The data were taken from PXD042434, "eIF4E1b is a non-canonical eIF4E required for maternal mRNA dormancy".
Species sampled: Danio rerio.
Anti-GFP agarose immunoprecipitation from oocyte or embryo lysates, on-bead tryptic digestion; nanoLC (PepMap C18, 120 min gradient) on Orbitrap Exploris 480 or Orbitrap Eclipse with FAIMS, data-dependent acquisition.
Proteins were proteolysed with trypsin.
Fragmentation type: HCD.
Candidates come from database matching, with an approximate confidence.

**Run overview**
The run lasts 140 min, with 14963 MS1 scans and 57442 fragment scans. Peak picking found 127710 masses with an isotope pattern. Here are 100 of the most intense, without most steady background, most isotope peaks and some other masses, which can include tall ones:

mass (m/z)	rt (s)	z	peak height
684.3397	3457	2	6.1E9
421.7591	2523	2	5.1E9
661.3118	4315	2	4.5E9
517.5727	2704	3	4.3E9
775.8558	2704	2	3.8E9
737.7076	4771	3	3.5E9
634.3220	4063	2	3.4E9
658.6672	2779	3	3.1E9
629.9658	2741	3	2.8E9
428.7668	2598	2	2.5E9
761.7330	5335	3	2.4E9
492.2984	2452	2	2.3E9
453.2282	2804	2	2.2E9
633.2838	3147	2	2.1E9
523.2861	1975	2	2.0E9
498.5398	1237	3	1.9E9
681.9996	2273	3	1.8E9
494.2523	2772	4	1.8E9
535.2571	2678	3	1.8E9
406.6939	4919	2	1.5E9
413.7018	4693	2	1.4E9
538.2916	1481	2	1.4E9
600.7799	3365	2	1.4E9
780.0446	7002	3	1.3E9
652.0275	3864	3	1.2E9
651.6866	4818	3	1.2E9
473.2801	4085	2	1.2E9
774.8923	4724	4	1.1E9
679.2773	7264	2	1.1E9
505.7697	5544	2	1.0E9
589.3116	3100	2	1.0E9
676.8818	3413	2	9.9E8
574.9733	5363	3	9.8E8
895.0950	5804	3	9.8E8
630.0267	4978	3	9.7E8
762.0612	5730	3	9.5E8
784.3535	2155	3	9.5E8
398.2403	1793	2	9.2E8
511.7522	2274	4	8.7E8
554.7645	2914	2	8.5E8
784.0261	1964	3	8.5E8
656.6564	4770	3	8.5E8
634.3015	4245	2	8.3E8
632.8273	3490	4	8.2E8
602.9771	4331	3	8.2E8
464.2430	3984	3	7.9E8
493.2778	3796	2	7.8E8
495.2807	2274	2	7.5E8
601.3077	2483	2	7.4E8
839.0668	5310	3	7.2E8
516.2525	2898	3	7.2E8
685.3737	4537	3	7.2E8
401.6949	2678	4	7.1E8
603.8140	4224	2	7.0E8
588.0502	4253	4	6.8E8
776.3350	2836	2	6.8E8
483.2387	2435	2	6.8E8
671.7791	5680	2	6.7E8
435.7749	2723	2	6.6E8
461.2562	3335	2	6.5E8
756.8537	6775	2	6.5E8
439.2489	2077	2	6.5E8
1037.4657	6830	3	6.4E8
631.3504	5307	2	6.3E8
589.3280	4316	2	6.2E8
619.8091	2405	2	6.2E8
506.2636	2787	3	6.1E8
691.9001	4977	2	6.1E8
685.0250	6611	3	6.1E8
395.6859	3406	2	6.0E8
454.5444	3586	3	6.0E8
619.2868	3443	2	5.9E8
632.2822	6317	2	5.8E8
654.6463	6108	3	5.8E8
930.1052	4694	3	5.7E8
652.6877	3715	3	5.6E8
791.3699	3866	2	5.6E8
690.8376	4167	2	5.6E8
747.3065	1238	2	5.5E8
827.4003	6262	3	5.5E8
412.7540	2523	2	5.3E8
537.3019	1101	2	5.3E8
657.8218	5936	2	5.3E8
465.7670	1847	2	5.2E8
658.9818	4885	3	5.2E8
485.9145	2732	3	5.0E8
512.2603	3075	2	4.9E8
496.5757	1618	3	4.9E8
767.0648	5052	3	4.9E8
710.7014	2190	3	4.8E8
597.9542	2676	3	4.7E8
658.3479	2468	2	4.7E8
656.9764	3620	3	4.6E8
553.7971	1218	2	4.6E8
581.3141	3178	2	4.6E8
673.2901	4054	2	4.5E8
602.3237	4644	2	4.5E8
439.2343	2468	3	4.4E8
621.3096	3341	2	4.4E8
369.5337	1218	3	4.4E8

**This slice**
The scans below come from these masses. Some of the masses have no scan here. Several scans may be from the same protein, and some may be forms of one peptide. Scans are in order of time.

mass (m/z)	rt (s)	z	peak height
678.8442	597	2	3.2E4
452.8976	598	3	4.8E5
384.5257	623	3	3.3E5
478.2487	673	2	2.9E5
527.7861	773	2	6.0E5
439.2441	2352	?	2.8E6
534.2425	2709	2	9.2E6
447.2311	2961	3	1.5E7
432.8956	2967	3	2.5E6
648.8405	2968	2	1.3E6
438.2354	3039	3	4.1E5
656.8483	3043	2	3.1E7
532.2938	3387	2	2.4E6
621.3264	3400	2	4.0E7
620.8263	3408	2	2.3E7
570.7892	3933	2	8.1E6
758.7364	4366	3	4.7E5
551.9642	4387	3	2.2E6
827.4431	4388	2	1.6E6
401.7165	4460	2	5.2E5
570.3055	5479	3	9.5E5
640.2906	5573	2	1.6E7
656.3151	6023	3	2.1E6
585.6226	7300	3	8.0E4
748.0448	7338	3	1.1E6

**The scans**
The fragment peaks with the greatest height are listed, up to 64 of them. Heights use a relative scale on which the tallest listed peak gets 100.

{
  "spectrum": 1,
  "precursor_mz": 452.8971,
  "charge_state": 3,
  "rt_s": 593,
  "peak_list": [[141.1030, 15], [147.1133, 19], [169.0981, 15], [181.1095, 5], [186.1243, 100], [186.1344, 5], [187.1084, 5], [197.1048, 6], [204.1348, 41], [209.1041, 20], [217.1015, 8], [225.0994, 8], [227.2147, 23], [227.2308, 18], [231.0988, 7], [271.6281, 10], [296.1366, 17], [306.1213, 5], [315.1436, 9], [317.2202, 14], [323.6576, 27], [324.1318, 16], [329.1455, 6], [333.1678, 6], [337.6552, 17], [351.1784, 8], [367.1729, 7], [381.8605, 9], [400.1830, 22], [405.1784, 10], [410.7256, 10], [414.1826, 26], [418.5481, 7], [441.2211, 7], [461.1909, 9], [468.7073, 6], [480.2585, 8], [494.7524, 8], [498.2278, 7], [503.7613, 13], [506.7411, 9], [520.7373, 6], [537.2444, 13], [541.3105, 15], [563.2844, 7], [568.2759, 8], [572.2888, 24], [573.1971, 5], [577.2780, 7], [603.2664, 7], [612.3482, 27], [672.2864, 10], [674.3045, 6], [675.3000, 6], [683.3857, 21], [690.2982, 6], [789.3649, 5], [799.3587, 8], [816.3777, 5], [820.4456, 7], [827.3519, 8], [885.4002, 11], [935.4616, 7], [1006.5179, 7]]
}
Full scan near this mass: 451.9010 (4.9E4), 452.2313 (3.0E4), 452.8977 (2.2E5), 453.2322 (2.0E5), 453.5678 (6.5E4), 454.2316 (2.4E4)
Putative peptide: NVHADHAASHIGK [0.99]
Matched peaks: 147.1133 is y1, 204.1348 is y2, 317.2202 is y3, 541.3105 is y5, 612.3482 is y6, 683.3857 is y7, 820.4456 is y8, 410.7256 is y8 2+, 1006.5179 is y10, 503.7613 is y10 2+, 572.2888 is y11 2+, 381.8605 is y11 3+, 351.1784 is b3, 537.2444 is b5, 674.3045 is b6, 337.6552 is b6 2+, 816.3777 is b8, 520.7373 is b10 2+, 577.2780 is b11 2+, 187.1084 is y2-NH3, 494.7524 is y10-H2O 2+, 563.2844 is y11-H2O 2+, 333.1678 is b3-H2O, 329.1455 is b6-NH3 2+, 799.3587 is b8-NH3, 400.1830 is b8-NH3 2+, 885.4002 is b9-H2O, 568.2759 is b11-H2O 2+, 186.1243 is a2, 181.1095 is int HA-CO, 197.1048 is int SH-CO, 209.1041 is int HA, 225.0994 is int SH, 296.1366 is int ASH, 324.1318 is int HAD, 367.1729 is int HAAS, 461.1909 is int HADH

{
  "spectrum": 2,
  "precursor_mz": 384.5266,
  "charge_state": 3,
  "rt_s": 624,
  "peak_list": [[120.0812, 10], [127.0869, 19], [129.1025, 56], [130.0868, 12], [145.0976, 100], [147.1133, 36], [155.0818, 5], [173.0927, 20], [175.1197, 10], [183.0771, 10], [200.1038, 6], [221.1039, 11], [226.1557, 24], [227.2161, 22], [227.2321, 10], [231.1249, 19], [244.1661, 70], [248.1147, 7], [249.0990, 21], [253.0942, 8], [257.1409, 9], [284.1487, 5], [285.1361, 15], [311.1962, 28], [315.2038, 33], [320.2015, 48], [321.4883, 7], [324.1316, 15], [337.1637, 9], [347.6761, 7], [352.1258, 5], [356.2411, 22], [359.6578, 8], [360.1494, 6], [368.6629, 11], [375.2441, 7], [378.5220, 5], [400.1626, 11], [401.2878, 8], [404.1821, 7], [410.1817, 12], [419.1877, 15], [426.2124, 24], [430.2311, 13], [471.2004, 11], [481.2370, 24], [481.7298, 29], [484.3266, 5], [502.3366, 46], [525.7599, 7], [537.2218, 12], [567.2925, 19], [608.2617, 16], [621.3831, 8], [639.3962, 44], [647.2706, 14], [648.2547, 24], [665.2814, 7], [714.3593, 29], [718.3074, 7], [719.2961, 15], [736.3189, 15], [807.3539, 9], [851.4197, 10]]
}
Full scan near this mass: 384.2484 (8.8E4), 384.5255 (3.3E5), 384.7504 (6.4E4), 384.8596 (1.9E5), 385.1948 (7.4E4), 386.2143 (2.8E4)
Putative peptide: TAQHFHDAPK [0.99]
Matched peaks: 147.1133 is y1, 244.1661 is y2, 315.2038 is y3, 430.2311 is y4, 567.2925 is y5, 284.1487 is y5 2+, 714.3593 is y6, 851.4197 is y7, 426.2124 is y7 2+, 525.7599 is y9 2+, 173.0927 is b2, 419.1877 is b7 2+, 129.1025 is y1-H2O, 130.0868 is y1-NH3, 226.1557 is y2-H2O, 481.2370 is y8-H2O 2+, 481.7298 is y8-NH3 2+, 155.0818 is b2-H2O, 410.1817 is b7-H2O 2+, 145.0976 is a2, 378.5220 is prec-H2O 3+, 200.1038 is int AQ, 253.0942 is int HD, 257.1409 is int HF-CO, 285.1361 is int HF, 324.1316 is int HDA, 337.1637 is int AQH, 400.1626 is int FHD, 471.2004 is int FHDA, 537.2218 is int HFHD, 120.0812 is Imm-F

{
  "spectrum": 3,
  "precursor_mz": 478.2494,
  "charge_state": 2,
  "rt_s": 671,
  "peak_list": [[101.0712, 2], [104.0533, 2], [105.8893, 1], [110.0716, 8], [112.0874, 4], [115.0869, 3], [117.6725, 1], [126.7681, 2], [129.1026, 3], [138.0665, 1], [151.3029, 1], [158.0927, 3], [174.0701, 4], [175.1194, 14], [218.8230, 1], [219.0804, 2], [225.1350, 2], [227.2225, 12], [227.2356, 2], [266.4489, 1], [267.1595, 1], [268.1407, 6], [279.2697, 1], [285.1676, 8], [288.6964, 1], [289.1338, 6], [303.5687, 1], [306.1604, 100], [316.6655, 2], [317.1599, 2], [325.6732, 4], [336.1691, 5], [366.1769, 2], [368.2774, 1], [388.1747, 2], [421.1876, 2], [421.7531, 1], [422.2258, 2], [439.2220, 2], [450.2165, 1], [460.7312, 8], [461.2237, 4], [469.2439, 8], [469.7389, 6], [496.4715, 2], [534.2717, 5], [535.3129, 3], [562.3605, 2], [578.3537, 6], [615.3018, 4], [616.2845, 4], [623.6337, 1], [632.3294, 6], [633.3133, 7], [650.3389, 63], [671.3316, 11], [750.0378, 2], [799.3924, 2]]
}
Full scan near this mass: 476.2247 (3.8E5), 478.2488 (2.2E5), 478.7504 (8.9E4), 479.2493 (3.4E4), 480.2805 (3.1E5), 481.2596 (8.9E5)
Putative peptide: QRHIDMR [0.99]
Matched peaks: 175.1194 is y1, 306.1604 is y2, 421.1876 is y3, 534.2717 is y4, 671.3316 is y5, 336.1691 is y5 2+, 285.1676 is b2, 422.2258 is b3, 535.3129 is b4, 650.3389 is b5, 325.6732 is b5 2+, 158.0927 is y1-NH3, 289.1338 is y2-NH3, 267.1595 is b2-H2O, 268.1407 is b2-NH3, 632.3294 is b5-H2O, 633.3133 is b5-NH3, 316.6655 is b5-H2O 2+, 317.1599 is b5-NH3 2+, 101.0712 is a1, 469.2439 is prec-H2O 2+, 469.7389 is prec-NH3 2+, 366.1769 is int HID, 104.0533 is Imm-M, 110.0716 is Imm-H, 112.0874 is Imm-R-NH3

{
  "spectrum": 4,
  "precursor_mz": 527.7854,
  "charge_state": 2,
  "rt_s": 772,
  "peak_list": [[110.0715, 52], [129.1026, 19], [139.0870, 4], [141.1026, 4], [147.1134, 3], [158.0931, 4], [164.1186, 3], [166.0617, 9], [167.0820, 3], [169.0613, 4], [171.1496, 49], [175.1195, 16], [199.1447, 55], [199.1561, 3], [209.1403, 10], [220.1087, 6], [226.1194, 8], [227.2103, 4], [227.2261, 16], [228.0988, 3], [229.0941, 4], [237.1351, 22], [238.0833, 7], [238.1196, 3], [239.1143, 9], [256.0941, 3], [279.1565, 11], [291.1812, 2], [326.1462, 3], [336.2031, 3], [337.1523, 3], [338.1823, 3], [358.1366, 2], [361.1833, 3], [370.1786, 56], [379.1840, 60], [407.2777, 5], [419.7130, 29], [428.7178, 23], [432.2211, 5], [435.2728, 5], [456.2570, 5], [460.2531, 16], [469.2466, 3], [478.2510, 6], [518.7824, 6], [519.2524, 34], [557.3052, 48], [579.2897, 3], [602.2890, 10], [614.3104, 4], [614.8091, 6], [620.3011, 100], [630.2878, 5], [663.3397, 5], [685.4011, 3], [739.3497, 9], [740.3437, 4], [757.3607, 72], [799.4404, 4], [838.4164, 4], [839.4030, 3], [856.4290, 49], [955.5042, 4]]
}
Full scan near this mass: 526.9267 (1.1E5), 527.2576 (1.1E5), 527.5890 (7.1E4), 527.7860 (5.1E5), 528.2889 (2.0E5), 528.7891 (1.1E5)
Putative peptide: VVVHTSAGER [0.99]
Matched peaks: 175.1195 is y1, 361.1833 is y3, 432.2211 is y4, 519.2524 is y5, 620.3011 is y6, 757.3607 is y7, 379.1840 is y7 2+, 856.4290 is y8, 428.7178 is y8 2+, 955.5042 is y9, 478.2510 is y9 2+, 199.1447 is b2, 435.2728 is b4, 158.0931 is y1-NH3, 602.2890 is y6-H2O, 739.3497 is y7-H2O, 370.1786 is y7-H2O 2+, 838.4164 is y8-H2O, 839.4030 is y8-NH3, 419.7130 is y8-H2O 2+, 469.2466 is y9-H2O 2+, 171.1496 is a2, 407.2777 is a4, 518.7824 is prec-H2O 2+, 209.1403 is int VH-CO, 237.1351 is int VH, 239.1143 is int HT, 326.1462 is int HTS, 336.2031 is int VVH, 338.1823 is int VHT, 110.0715 is Imm-H

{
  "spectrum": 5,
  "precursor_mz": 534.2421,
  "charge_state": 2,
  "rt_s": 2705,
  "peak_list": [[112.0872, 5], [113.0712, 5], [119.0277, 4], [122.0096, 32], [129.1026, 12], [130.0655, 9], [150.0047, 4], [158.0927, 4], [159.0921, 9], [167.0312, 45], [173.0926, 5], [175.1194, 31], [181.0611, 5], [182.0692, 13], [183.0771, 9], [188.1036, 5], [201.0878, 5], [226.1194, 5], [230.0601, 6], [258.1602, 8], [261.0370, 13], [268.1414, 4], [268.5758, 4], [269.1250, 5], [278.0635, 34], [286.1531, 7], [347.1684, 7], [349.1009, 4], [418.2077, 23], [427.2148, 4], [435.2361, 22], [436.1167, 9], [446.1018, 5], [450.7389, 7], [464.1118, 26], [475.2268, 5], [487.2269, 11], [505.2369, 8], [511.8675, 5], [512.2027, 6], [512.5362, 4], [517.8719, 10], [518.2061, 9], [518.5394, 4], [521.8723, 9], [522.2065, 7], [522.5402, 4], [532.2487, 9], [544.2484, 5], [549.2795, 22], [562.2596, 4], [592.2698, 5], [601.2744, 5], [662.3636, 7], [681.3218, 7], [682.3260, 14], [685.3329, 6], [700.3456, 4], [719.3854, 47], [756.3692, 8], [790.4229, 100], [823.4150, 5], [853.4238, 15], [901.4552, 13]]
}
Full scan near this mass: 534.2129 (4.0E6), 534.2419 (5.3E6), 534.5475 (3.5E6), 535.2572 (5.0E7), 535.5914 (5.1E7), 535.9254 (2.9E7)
Putative peptide: C[+45.9877]QAGLNPYR [0.90]
Matched peaks: 175.1194 is y1, 435.2361 is y3, 549.2795 is y4, 662.3636 is y5, 719.3854 is y6, 790.4229 is y7, 278.0635 is b2, 349.1009 is b3, 158.0927 is y1-NH3, 418.2077 is y3-NH3, 532.2487 is y4-NH3, 901.4552 is y8-NH3, 261.0370 is b2-NH3, 122.0096 is a1, 112.0872 is Imm-R-NH3

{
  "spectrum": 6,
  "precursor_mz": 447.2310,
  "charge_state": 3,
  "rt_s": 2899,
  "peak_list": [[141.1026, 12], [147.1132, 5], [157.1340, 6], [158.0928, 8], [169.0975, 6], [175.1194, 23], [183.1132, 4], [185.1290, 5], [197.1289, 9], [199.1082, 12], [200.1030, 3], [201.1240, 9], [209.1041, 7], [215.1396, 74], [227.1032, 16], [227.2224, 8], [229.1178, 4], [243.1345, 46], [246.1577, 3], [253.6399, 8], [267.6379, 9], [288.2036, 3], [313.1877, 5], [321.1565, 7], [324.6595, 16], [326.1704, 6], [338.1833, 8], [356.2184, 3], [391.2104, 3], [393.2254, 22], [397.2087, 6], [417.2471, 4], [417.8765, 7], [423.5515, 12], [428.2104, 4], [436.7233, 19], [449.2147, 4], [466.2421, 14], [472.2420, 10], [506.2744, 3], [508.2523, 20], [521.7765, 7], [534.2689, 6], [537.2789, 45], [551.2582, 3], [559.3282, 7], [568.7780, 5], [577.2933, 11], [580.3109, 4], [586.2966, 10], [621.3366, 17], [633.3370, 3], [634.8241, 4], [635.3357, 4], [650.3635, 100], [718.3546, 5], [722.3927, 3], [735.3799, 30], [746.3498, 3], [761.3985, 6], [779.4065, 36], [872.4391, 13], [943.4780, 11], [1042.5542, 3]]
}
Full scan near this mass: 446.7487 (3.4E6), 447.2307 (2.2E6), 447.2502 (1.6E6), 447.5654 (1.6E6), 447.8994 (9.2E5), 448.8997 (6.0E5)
Putative peptide: APEVAHNLDFAR [0.99]
Matched peaks: 175.1194 is y1, 246.1577 is y2, 393.2254 is y3, 508.2523 is y4, 621.3366 is y5, 735.3799 is y6, 872.4391 is y7, 436.7233 is y7 2+, 943.4780 is y8, 472.2420 is y8 2+, 1042.5542 is y9, 521.7765 is y9 2+, 586.2966 is y10 2+, 634.8241 is y11 2+, 423.5515 is y11 3+, 169.0975 is b2, 397.2087 is b4, 158.0928 is y1-NH3, 718.3546 is y6-NH3, 428.2104 is y7-NH3 2+, 577.2933 is y10-H2O 2+, 141.1026 is a2, 326.1704 is int PEV, 534.2689 is int PEVAH

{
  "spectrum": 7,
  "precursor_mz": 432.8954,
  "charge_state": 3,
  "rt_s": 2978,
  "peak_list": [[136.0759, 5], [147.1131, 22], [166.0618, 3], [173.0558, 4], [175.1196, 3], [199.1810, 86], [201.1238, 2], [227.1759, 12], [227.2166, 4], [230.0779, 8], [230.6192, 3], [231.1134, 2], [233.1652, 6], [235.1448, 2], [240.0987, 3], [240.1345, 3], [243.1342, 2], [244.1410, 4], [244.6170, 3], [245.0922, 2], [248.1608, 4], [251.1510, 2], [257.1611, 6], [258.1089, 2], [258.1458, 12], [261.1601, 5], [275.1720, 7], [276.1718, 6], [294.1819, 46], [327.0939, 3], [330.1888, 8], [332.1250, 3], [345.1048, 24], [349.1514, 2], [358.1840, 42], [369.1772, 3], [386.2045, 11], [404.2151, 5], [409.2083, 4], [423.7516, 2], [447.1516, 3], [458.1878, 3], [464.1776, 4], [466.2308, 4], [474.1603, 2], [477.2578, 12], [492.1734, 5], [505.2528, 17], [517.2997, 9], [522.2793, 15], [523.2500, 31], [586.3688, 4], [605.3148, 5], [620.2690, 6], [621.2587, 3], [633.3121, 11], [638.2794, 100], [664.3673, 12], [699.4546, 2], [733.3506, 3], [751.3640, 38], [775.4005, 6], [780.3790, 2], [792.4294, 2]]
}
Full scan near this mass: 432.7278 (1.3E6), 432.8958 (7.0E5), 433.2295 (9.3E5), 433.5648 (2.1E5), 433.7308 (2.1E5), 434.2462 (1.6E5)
Putative peptide: RSNFQFLEQK [0.99]
Matched peaks: 147.1131 is y1, 275.1720 is y2, 404.2151 is y3, 517.2997 is y4, 664.3673 is y5, 792.4294 is y6, 244.1410 is b2, 358.1840 is b3, 505.2528 is b4, 633.3121 is b5, 780.3790 is b6, 257.1611 is y2-H2O, 258.1458 is y2-NH3, 386.2045 is y3-H2O, 775.4005 is y6-NH3, 244.6170 is b4-NH3 2+, 330.1888 is a3, 477.2578 is a4, 605.3148 is a5, 349.1514 is int SNF
Apparently also in the isolation window: LLDGGDFK (2+), giving 227.1759 is b2, 294.1819 is y2, 409.2083 is y3, 466.2308 is y4, 523.2500 is y5, 638.2794 is y6, 751.3640 is y7

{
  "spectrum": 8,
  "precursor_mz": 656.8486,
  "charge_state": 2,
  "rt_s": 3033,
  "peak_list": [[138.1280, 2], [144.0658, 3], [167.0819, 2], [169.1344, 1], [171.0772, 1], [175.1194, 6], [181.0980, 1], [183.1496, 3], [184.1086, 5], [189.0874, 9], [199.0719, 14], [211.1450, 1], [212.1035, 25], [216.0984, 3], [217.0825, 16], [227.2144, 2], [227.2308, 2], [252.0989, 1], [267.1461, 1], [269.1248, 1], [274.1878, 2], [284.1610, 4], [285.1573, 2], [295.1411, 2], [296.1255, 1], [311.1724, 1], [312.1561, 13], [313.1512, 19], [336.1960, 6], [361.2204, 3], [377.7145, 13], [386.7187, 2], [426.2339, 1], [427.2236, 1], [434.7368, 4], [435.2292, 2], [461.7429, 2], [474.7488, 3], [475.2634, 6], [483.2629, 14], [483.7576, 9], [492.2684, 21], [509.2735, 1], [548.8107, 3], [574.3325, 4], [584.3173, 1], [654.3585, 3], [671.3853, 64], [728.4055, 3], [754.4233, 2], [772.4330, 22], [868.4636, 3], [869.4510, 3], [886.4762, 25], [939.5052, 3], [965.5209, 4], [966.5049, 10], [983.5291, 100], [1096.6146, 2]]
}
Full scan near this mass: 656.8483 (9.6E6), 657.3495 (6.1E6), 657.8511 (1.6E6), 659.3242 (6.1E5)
Putative peptide: DTLPNTPVNSVR [0.99]
Matched peaks: 175.1194 is y1, 274.1878 is y2, 361.2204 is y3, 475.2634 is y4, 574.3325 is y5, 671.3853 is y6, 336.1960 is y6 2+, 772.4330 is y7, 386.7187 is y7 2+, 886.4762 is y8, 983.5291 is y9, 492.2684 is y9 2+, 1096.6146 is y10, 548.8107 is y10 2+, 217.0825 is b2, 427.2236 is b4, 654.3585 is y6-NH3, 754.4233 is y7-H2O, 377.7145 is y7-H2O 2+, 868.4636 is y8-H2O, 869.4510 is y8-NH3, 434.7368 is y8-H2O 2+, 435.2292 is y8-NH3 2+, 965.5209 is y9-H2O, 966.5049 is y9-NH3, 483.2629 is y9-H2O 2+, 483.7576 is y9-NH3 2+, 199.0719 is b2-H2O, 312.1561 is b3-H2O, 189.0874 is a2, 183.1496 is int LP-CO, 184.1086 is int PN-CO, 211.1450 is int LP, 212.1035 is int PN, 216.0984 is int NT, 295.1411 is int PNT-H2O, 311.1724 is int PVN, 313.1512 is int PNT, 426.2339 is int TLPN, 509.2735 is int PNTPV

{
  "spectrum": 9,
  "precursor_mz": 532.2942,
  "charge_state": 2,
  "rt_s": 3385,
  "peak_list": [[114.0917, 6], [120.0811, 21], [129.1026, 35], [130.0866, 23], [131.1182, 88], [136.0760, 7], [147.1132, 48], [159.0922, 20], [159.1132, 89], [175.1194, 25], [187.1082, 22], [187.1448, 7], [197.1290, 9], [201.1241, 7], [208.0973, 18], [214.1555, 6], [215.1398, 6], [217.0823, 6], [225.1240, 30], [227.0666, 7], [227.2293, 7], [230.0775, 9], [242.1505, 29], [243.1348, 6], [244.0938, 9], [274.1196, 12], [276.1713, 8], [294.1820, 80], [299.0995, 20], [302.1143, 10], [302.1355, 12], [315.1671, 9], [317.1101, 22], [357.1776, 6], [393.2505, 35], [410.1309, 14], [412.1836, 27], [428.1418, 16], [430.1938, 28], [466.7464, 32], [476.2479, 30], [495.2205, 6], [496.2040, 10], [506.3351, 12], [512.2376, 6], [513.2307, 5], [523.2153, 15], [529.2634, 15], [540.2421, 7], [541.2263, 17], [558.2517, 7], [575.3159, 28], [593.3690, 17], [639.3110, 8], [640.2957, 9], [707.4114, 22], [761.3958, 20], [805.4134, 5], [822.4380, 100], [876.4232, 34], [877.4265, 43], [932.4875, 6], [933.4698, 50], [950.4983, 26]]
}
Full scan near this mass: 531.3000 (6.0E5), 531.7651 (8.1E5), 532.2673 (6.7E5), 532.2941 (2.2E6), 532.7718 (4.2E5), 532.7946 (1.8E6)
Putative peptide: LQDNSLVFK [0.99]
Matched peaks: 147.1132 is y1, 294.1820 is y2, 393.2505 is y3, 506.3351 is y4, 593.3690 is y5, 707.4114 is y6, 822.4380 is y7, 950.4983 is y8, 242.1505 is b2, 357.1776 is b3, 558.2517 is b5, 129.1026 is y1-H2O, 130.0866 is y1-NH3, 276.1713 is y2-H2O, 805.4134 is y7-NH3, 932.4875 is y8-H2O, 933.4698 is y8-NH3, 466.7464 is y8-H2O 2+, 225.1240 is b2-NH3, 540.2421 is b5-H2O, 541.2263 is b5-NH3, 214.1555 is a2, 201.1241 is int SL, 230.0775 is int DN, 244.0938 is int QD, 299.0995 is int DNS-H2O, 315.1671 is int NSL, 317.1101 is int DNS, 430.1938 is int DNSL, 120.0811 is Imm-F

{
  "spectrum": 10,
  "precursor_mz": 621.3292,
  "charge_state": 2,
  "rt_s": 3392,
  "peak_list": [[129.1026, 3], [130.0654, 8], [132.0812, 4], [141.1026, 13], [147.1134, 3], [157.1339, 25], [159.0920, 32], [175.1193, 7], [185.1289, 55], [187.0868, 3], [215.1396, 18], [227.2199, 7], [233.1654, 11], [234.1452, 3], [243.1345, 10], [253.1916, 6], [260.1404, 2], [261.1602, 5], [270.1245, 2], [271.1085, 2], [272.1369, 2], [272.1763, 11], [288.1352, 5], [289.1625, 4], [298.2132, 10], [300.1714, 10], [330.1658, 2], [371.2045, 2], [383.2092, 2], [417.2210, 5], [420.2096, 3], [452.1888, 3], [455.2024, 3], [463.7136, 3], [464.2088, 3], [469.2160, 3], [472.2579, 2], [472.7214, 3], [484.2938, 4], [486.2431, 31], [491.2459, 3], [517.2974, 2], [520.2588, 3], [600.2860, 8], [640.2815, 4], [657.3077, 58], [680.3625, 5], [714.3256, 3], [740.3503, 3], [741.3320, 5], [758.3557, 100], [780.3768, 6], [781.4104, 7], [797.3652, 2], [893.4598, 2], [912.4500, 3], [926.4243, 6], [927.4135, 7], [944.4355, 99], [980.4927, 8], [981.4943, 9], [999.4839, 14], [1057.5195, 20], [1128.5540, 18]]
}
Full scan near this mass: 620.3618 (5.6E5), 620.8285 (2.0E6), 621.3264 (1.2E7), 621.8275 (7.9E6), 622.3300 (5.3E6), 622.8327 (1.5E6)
Putative peptide: IFSLSTTAGESK with an M+1 precursor [0.80]
Matched peaks: 147.1134 is y1, 234.1452 is y2, 420.2096 is y4, 491.2459 is y5, 780.3768 is y8, 893.4598 is y9, 980.4927 is y10, 261.1602 is b2, 129.1026 is y1-H2O, 288.1352 is y6-NH3 2+, 233.1654 is a2, 981.4943 is y10 isotope

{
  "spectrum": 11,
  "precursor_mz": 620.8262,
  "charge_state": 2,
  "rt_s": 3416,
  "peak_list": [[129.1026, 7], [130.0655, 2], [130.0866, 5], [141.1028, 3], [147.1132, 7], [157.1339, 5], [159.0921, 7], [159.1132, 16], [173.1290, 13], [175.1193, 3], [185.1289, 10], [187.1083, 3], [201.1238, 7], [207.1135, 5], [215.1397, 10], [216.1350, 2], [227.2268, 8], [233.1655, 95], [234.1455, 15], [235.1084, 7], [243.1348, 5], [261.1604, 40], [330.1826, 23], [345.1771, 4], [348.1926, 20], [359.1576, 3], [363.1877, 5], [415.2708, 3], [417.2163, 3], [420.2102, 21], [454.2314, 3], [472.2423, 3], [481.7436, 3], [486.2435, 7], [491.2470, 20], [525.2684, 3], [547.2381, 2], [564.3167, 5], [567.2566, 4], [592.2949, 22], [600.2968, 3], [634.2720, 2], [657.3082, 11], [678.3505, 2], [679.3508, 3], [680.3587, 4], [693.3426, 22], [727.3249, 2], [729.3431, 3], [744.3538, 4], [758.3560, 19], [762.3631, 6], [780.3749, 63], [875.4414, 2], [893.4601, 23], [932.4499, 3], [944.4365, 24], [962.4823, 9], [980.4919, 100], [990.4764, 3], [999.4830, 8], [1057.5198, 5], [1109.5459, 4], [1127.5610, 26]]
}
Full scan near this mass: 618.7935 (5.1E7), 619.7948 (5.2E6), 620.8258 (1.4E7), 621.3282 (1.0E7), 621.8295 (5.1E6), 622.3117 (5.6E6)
Putative peptide: IFSLSTTAGESK [0.99]
Matched peaks: 147.1132 is y1, 234.1455 is y2, 363.1877 is y3, 420.2102 is y4, 491.2470 is y5, 592.2949 is y6, 693.3426 is y7, 780.3749 is y8, 893.4601 is y9, 980.4919 is y10, 1127.5610 is y11, 261.1604 is b2, 348.1926 is b3, 129.1026 is y1-H2O, 130.0866 is y1-NH3, 216.1350 is y2-H2O, 345.1771 is y3-H2O, 762.3631 is y8-H2O, 875.4414 is y9-H2O, 962.4823 is y10-H2O, 481.7436 is y10-H2O 2+, 1109.5459 is y11-H2O, 330.1826 is b3-H2O, 233.1655 is a2, 173.1290 is int SL-CO, 201.1238 is int SL, 207.1135 is int FS-CO, 235.1084 is int FS, 359.1576 is int TAGE

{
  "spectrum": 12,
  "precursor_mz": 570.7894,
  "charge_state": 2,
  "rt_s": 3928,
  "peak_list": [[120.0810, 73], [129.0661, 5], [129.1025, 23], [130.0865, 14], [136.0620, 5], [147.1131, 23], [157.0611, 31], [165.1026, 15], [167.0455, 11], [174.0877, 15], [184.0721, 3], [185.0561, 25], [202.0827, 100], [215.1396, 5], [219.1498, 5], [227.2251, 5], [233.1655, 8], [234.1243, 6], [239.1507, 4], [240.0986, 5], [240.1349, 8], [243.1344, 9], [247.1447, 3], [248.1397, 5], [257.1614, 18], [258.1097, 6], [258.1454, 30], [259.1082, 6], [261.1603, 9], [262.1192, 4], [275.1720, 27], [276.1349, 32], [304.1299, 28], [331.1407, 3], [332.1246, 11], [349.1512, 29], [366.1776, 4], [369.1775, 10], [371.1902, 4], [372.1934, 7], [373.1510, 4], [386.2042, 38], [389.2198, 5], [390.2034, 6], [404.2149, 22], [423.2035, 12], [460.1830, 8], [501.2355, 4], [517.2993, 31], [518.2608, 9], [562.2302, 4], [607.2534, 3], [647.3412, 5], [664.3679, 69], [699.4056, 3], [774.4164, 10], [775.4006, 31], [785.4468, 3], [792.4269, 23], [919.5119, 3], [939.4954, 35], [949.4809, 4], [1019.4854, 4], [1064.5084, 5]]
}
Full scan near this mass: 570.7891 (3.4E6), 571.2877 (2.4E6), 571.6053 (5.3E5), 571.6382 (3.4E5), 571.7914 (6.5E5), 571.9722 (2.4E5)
Against scan 7, this peptide measures about 156.10 Da lighter. Recurring here: that scan's y1, y2, y3, y4, y5 and y6. Moved by the same mass: that scan's b3 to 202.0827 (b2 here), b4 to 349.1512 (b3 here).
Putative peptide: SNFQFLEQK [0.99]
Matched peaks: 147.1131 is y1, 275.1720 is y2, 404.2149 is y3, 517.2993 is y4, 664.3679 is y5, 792.4269 is y6, 939.4954 is y7, 202.0827 is b2, 349.1512 is b3, 129.1025 is y1-H2O, 130.0865 is y1-NH3, 257.1614 is y2-H2O, 258.1454 is y2-NH3, 386.2042 is y3-H2O, 647.3412 is y5-NH3, 774.4164 is y6-H2O, 775.4006 is y6-NH3, 184.0721 is b2-H2O, 185.0561 is b2-NH3, 331.1407 is b3-H2O, 332.1246 is b3-NH3, 460.1830 is b4-NH3, 607.2534 is b5-NH3, 174.0877 is a2, 215.1396 is int LE-CO, 233.1655 is int FL-CO, 234.1243 is int NF-CO, 240.0986 is int EQ-H2O, 243.1344 is int LE, 248.1397 is int FQ-CO, 258.1097 is int EQ, 261.1603 is int FL, 262.1192 is int NF, 276.1349 is int FQ, 371.1902 is int LEQ, 372.1934 is int FLE-H2O, 389.2198 is int QFL, 390.2034 is int FLE, 423.2035 is int FQF, 518.2608 is int QFLE, 120.0810 is Imm-F

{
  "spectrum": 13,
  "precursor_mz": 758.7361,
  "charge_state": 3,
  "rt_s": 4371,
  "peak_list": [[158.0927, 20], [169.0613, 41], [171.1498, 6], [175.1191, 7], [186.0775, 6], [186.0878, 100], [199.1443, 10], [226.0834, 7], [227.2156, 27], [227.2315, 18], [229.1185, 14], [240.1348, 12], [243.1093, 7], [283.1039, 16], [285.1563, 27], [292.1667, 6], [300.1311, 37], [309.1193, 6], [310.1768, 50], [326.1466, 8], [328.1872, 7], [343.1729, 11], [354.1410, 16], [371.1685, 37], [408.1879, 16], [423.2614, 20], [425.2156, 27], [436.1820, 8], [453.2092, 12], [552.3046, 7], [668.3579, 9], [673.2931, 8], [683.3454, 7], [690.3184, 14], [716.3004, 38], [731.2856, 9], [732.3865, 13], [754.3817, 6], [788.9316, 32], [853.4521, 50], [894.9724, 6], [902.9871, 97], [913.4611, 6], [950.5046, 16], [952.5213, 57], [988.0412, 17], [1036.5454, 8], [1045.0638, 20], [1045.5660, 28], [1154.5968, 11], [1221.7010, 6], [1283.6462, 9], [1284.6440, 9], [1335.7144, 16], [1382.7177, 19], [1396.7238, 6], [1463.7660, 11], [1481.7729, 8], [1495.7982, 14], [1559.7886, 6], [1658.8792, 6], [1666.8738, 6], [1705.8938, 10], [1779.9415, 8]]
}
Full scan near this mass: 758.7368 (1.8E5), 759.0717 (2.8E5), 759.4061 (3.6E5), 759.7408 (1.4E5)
Putative peptide: GQNAVVEIQTQRPVAMELYK [0.99]
Matched peaks: 310.1768 is y2, 423.2614 is y3, 552.3046 is y4, 683.3454 is y5, 754.3817 is y6, 853.4521 is y7, 950.5046 is y8, 1335.7144 is y11, 668.3579 is y11 2+, 1463.7660 is y12, 732.3865 is y12 2+, 788.9316 is y13 2+, 1705.8938 is y14, 902.9871 is y15 2+, 952.5213 is y16 2+, 988.0412 is y17 2+, 1045.0638 is y18 2+, 186.0878 is b2, 300.1311 is b3, 371.1685 is b4, 292.1667 is y2-H2O, 1036.5454 is y18-NH3 2+, 169.0613 is b2-NH3, 283.1039 is b3-NH3, 354.1410 is b4-NH3, 453.2092 is b5-NH3, 158.0927 is a2, 343.1729 is a4, 171.1498 is int VV-CO, 199.1443 is int VV, 229.1185 is int VE, 243.1093 is int QN, 285.1563 is int NAV, 328.1872 is int VVE, 1045.5660 is y18 2+ isotope

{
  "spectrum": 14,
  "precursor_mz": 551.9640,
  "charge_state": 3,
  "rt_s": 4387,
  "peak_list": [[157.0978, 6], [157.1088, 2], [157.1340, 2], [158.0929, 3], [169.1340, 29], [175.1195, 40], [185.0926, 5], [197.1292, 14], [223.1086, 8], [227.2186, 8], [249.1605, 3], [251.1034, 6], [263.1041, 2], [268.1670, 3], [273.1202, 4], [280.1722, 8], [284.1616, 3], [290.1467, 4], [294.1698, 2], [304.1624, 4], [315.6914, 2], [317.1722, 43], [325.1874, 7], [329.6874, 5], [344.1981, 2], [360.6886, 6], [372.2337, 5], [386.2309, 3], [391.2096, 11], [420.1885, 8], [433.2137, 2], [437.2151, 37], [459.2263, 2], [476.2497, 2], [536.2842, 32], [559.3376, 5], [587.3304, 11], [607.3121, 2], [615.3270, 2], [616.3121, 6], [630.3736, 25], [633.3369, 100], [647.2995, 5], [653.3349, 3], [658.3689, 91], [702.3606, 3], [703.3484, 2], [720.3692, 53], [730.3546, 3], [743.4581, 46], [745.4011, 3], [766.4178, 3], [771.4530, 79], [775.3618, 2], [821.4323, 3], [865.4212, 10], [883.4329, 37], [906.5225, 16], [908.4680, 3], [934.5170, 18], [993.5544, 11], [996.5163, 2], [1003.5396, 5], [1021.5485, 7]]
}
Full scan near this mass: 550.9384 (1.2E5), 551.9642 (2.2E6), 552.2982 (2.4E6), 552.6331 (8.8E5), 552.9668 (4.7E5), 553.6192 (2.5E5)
Putative peptide: FSRPVAIYSPVFDR [0.99]
Matched peaks: 175.1195 is y1, 290.1467 is y2, 437.2151 is y3, 536.2842 is y4, 633.3369 is y5, 317.1722 is y5 2+, 720.3692 is y6, 360.6886 is y6 2+, 883.4329 is y7, 996.5163 is y8, 391.2096 is b3, 587.3304 is b5, 294.1698 is b5 2+, 658.3689 is b6, 329.6874 is b6 2+, 771.4530 is b7, 386.2309 is b7 2+, 934.5170 is b8, 1021.5485 is b9, 157.1088 is y1-H2O, 158.0929 is y1-NH3, 273.1202 is y2-NH3, 420.1885 is y3-NH3, 615.3270 is y5-H2O, 616.3121 is y5-NH3, 702.3606 is y6-H2O, 703.3484 is y6-NH3, 865.4212 is y7-H2O, 433.2137 is y7-H2O 2+, 745.4011 is y13-NH3 2+, 1003.5396 is b9-H2O, 559.3376 is a5, 630.3736 is a6, 743.4581 is a7, 906.5225 is a8, 993.5544 is a9, 157.0978 is int SP-CO, 169.1340 is int PV-CO, 185.0926 is int SP, 197.1292 is int PV, 223.1086 is int YS-CO, 251.1034 is int YS, 263.1041 is int FD, 268.1670 is int PVA, 284.1616 is int SPV, 344.1981 is int PVF, 459.2263 is int PVFD

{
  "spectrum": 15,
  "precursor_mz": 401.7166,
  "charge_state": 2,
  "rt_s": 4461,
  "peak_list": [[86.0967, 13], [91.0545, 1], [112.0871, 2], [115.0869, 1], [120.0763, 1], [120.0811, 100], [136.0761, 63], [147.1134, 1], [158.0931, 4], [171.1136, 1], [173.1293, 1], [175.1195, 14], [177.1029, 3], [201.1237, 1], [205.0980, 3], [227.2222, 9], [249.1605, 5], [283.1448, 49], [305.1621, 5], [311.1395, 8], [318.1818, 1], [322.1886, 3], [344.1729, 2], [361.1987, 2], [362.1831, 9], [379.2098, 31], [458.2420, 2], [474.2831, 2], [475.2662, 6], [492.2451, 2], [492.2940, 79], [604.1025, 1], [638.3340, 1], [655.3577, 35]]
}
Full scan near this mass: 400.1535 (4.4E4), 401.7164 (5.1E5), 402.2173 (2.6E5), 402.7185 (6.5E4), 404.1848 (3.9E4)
Putative peptide: no confident match

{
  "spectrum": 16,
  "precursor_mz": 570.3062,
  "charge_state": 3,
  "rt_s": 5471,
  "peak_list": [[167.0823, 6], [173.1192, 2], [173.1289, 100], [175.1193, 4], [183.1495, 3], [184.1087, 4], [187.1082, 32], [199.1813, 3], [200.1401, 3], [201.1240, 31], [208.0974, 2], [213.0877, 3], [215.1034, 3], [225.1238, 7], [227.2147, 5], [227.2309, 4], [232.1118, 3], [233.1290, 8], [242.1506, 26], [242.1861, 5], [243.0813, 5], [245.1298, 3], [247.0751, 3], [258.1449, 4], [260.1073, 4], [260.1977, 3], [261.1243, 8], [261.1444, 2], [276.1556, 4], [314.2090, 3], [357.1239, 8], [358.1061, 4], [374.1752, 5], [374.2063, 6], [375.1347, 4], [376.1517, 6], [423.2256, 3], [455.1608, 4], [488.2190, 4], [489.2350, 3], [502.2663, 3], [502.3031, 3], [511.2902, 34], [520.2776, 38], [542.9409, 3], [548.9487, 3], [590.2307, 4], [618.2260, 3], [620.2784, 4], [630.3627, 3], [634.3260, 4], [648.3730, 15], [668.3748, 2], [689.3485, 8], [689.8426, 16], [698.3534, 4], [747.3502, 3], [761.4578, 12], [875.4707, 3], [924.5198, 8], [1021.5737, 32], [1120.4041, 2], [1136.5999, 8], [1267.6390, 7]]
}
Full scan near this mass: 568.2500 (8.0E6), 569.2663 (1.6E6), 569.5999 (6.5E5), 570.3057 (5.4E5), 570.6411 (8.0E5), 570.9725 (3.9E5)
Putative peptide: SLLQMDPYLKPFEK [0.99]
Matched peaks: 276.1556 is y2, 423.2256 is y3, 520.2776 is y4, 648.3730 is y5, 761.4578 is y6, 924.5198 is y7, 1021.5737 is y8, 511.2902 is y8 2+, 1136.5999 is y9, 1267.6390 is y10, 634.3260 is y10 2+, 698.3534 is y11 2+, 201.1240 is b2, 314.2090 is b3, 258.1449 is y2-H2O, 502.2663 is y4-H2O, 630.3627 is y5-H2O, 689.3485 is y11-H2O 2+, 689.8426 is y11-NH3 2+, 173.1289 is a2, 213.0877 is int DP, 232.1118 is int QM-CO, 233.1290 is int PY-CO, 242.1506 is int LQ, 242.1861 is int LK, 245.1298 is int PF, 247.0751 is int MD, 260.1073 is int QM, 261.1243 is int PY, 374.2063 is int PYL, 375.1347 is int QMD, 376.1517 is int DPY, 488.2190 is int LQMD, 489.2350 is int DPYL, 502.3031 is int PYLK

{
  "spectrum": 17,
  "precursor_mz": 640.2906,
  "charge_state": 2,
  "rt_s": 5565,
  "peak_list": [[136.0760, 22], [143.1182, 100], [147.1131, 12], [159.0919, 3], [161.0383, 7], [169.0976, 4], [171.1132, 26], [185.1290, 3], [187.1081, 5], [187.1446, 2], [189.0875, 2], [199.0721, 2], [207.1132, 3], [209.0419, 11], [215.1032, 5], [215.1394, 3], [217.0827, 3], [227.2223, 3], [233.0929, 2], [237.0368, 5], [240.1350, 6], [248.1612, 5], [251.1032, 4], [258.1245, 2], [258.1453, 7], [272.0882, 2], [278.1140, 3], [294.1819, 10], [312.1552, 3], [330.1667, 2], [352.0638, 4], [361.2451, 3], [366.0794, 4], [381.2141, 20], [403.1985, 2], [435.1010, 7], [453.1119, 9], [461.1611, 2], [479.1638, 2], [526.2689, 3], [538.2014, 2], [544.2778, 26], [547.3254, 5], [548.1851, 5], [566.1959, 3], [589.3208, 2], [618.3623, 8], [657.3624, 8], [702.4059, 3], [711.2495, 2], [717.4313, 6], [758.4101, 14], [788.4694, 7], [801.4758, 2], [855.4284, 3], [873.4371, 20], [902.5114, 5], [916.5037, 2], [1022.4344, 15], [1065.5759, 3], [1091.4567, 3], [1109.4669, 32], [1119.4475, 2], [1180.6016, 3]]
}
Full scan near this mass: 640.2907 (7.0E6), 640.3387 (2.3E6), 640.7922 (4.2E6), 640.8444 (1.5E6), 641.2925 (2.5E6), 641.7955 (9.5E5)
Putative peptide: GLSC[+45.9877]DTIYSFK [0.90]
Matched peaks: 147.1131 is y1, 294.1819 is y2, 381.2141 is y3, 544.2778 is y4, 657.3624 is y5, 758.4101 is y6, 873.4371 is y7, 1022.4344 is y8, 1109.4669 is y9, 171.1132 is b2, 258.1453 is b3, 526.2689 is y4-H2O, 855.4284 is y7-H2O, 1091.4567 is y9-H2O, 240.1350 is b3-H2O, 143.1182 is a2, 187.1446 is int TI-CO, 189.0875 is int DT-CO, 199.0721 is int DT-H2O, 209.0419 is int SC[+45.9877]-CO, 215.1394 is int TI, 217.0827 is int DT, 233.0929 is int YS-H2O, 237.0368 is int SC[+45.9877], 251.1032 is int YS, 312.1552 is int DTI-H2O, 330.1667 is int DTI, 352.0638 is int SC[+45.9877]D, 366.0794 is int C[+45.9877]DT, 453.1119 is int SC[+45.9877]DT, 479.1638 is int C[+45.9877]DTI, 136.0760 is Imm-Y
Apparently also in the isolation window: VDYNAVAWLTK (2+), giving 215.1032 is b2, 248.1612 is y2, 361.2451 is y3, 547.3254 is y4, 618.3623 is y5, 717.4313 is y6, 788.4694 is y7, 902.5114 is y8, 1065.5759 is y9, 1180.6016 is y10

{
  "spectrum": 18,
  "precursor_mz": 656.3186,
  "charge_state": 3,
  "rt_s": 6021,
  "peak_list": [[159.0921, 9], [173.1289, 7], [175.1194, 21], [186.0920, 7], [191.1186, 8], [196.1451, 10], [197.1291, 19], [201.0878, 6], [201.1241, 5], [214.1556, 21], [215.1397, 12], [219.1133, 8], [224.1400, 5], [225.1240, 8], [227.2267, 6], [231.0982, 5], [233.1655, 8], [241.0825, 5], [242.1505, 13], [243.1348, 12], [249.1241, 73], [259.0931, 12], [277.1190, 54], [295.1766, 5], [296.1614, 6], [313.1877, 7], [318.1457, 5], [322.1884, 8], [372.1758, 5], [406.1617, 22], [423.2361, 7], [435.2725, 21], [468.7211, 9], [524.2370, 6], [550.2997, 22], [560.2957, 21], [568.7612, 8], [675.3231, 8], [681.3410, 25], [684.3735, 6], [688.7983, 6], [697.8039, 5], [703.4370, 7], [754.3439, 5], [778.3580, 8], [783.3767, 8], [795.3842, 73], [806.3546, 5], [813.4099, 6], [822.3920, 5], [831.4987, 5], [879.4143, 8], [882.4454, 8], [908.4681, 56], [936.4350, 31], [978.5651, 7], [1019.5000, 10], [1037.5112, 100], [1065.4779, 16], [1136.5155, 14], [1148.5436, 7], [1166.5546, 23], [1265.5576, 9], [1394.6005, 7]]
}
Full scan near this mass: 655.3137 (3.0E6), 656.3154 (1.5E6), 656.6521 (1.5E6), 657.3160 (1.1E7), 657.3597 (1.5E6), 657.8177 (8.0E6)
Putative peptide: QLAFLEEAEGGFDHFTR [0.99]
Matched peaks: 175.1194 is y1, 423.2361 is y3, 560.2957 is y4, 675.3231 is y5, 822.3920 is y6, 879.4143 is y7, 936.4350 is y8, 468.7211 is y8 2+, 1065.4779 is y9, 1136.5155 is y10, 568.7612 is y10 2+, 1265.5576 is y11, 1394.6005 is y12, 697.8039 is y12 2+, 754.3439 is y13 2+, 242.1505 is b2, 313.1877 is b3, 524.2370 is y9-H2O 2+, 688.7983 is y12-H2O 2+, 224.1400 is b2-H2O, 225.1240 is b2-NH3, 295.1766 is b3-H2O, 296.1614 is b3-NH3, 684.3735 is b6-H2O, 813.4099 is b7-H2O, 214.1556 is a2, 372.1758 is int LEE
Apparently also in the isolation window: FEELNMDLFR (2+), giving 277.1190 is b2, 322.1884 is y2, 406.1617 is b3, 435.2725 is y3, 550.2997 is y4, 681.3410 is y5, 795.3842 is y6, 908.4681 is y7, 1037.5112 is y8, 1166.5546 is y9

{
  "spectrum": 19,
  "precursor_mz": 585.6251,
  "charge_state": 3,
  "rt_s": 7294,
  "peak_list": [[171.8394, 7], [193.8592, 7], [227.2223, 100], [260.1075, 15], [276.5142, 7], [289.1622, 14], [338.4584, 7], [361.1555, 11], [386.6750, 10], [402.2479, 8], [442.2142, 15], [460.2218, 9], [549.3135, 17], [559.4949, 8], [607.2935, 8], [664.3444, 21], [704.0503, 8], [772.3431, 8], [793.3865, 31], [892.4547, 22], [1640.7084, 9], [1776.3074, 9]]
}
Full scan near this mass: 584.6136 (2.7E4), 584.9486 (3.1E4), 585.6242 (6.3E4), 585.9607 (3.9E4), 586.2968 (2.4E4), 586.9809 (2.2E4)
Putative peptide: MQTVFQQVEDFINR [0.99]
Matched peaks: 289.1622 is y2, 402.2479 is y3, 549.3135 is y4, 664.3444 is y5, 793.3865 is y6, 892.4547 is y7, 260.1075 is b2, 361.1555 is b3, 460.2218 is b4, 607.2935 is b5, 442.2142 is b4-H2O

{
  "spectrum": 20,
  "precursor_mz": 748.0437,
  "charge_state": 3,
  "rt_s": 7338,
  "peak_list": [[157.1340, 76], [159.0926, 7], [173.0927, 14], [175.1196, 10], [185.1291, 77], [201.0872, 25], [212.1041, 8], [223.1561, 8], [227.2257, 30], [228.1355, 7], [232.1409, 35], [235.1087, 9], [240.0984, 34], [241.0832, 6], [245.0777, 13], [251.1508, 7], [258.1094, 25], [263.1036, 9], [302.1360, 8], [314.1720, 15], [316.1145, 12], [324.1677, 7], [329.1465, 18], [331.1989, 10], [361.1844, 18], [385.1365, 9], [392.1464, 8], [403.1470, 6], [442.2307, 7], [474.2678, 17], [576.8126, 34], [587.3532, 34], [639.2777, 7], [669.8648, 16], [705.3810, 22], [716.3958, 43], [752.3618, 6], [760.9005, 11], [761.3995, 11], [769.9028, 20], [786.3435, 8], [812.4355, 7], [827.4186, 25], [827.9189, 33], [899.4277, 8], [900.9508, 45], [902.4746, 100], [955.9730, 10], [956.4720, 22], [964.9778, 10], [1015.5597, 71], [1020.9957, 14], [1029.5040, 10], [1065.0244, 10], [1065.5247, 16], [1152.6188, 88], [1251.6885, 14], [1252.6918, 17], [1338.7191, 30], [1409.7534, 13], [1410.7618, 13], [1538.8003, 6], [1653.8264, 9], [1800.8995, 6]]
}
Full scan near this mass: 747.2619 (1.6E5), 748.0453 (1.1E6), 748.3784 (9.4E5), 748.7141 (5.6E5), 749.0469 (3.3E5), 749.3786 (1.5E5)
Putative peptide: LAEQFDEASVHLWELLEGR [0.99]
Matched peaks: 175.1196 is y1, 232.1409 is y2, 361.1844 is y3, 474.2678 is y4, 587.3532 is y5, 716.3958 is y6, 902.4746 is y7, 1015.5597 is y8, 1152.6188 is y9, 576.8126 is y9 2+, 1251.6885 is y10, 1338.7191 is y11, 669.8648 is y11 2+, 1409.7534 is y12, 705.3810 is y12 2+, 1538.8003 is y13, 769.9028 is y13 2+, 1653.8264 is y14, 827.4186 is y14 2+, 1800.8995 is y15, 900.9508 is y15 2+, 964.9778 is y16 2+, 1029.5040 is y17 2+, 1065.0244 is y18 2+, 185.1291 is b2, 314.1720 is b3, 442.2307 is b4, 760.9005 is y13-H2O 2+, 955.9730 is y16-H2O 2+, 956.4720 is y16-NH3 2+, 1020.9957 is y17-NH3 2+, 157.1340 is a2, 173.0927 is int AE-CO, 201.0872 is int AE, 223.1561 is int HL-CO, 235.1087 is int FD-CO, 240.0984 is int EQ-H2O, 245.0777 is int DE, 251.1508 is int HL, 258.1094 is int EQ, 263.1036 is int FD, 316.1145 is int DEA, 324.1677 is int SVH, 329.1465 is int AEQ, 392.1464 is int FDE, 403.1470 is int DEAS, 159.0926 is Imm-W, 761.3995 is y13-H2O 2+ isotope, 827.9189 is y14 2+ isotope, 1065.5247 is y18 2+ isotope, 1252.6918 is y10 isotope, 1410.7618 is y12 isotope

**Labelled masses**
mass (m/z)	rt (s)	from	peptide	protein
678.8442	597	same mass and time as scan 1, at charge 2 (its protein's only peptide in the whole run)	NVHADHAASHIGK	ndufaf6 (rests on one peptide)
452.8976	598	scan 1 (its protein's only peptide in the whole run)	NVHADHAASHIGK	ndufaf6 (rests on one peptide)
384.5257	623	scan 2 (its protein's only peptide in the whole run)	TAQHFHDAPK	rbm19 (rests on one peptide)
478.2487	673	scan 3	QRHIDMR	zar1l
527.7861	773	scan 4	VVVHTSAGER	gbe1b
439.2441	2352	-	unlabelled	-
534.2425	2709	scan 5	C[+45.9877]QAGLNPYR	zar1l
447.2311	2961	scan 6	APEVAHNLDFAR	caprin1a
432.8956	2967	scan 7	RSNFQFLEQK	zar1l
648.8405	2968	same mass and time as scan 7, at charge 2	RSNFQFLEQK	zar1l
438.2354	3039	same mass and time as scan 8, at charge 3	DTLPNTPVNSVR	zar1l
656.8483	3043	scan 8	DTLPNTPVNSVR	zar1l
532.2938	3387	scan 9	LQDNSLVFK	gbe1b
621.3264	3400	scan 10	IFSLSTTAGESK with an M+1 precursor (uncertain)	zar1l, if the peptide is right
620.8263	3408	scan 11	IFSLSTTAGESK	zar1l
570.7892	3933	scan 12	SNFQFLEQK	zar1l
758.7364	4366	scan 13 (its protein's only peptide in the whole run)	GQNAVVEIQTQRPVAMELYK	hbs1l (rests on one peptide)
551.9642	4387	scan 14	FSRPVAIYSPVFDR	zar1l
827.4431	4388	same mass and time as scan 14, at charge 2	FSRPVAIYSPVFDR	zar1l
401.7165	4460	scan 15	unlabelled	-
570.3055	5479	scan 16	SLLQMDPYLKPFEK	gbe1b
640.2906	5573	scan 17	GLSC[+45.9877]DTIYSFK	zar1l
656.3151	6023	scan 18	QLAFLEEAEGGFDHFTR	gbe1b
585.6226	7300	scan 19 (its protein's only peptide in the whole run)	MQTVFQQVEDFINR	orc3 (rests on one peptide)
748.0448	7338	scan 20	LAEQFDEASVHLWELLEGR	caprin1a

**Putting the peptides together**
- Scans 3, 5, 7, 8, 11, 12, 14 and 17: 8 peptides of ZAR1-like protein (zar1l, E5LCR6). These scans cover residues 122-147, 149-160, 205-214, 250-258, 278-284 and 299-309 of its 312 residues. Scan 10 may belong here too.
- Scans 4, 9, 16 and 18: 4 peptides of 1,4-alpha-glucan branching enzyme (gbe1b, A0AB32T5K7). These scans cover residues 15-28, 40-56, 66-74 and 129-138 of its 689 residues.
- Scans 6 and 20: 2 peptides of Caprin-1a isoform X1 (caprin1a, A0ACD6B5T4). These scans cover residues 71-82 and 175-193 of its 670 residues.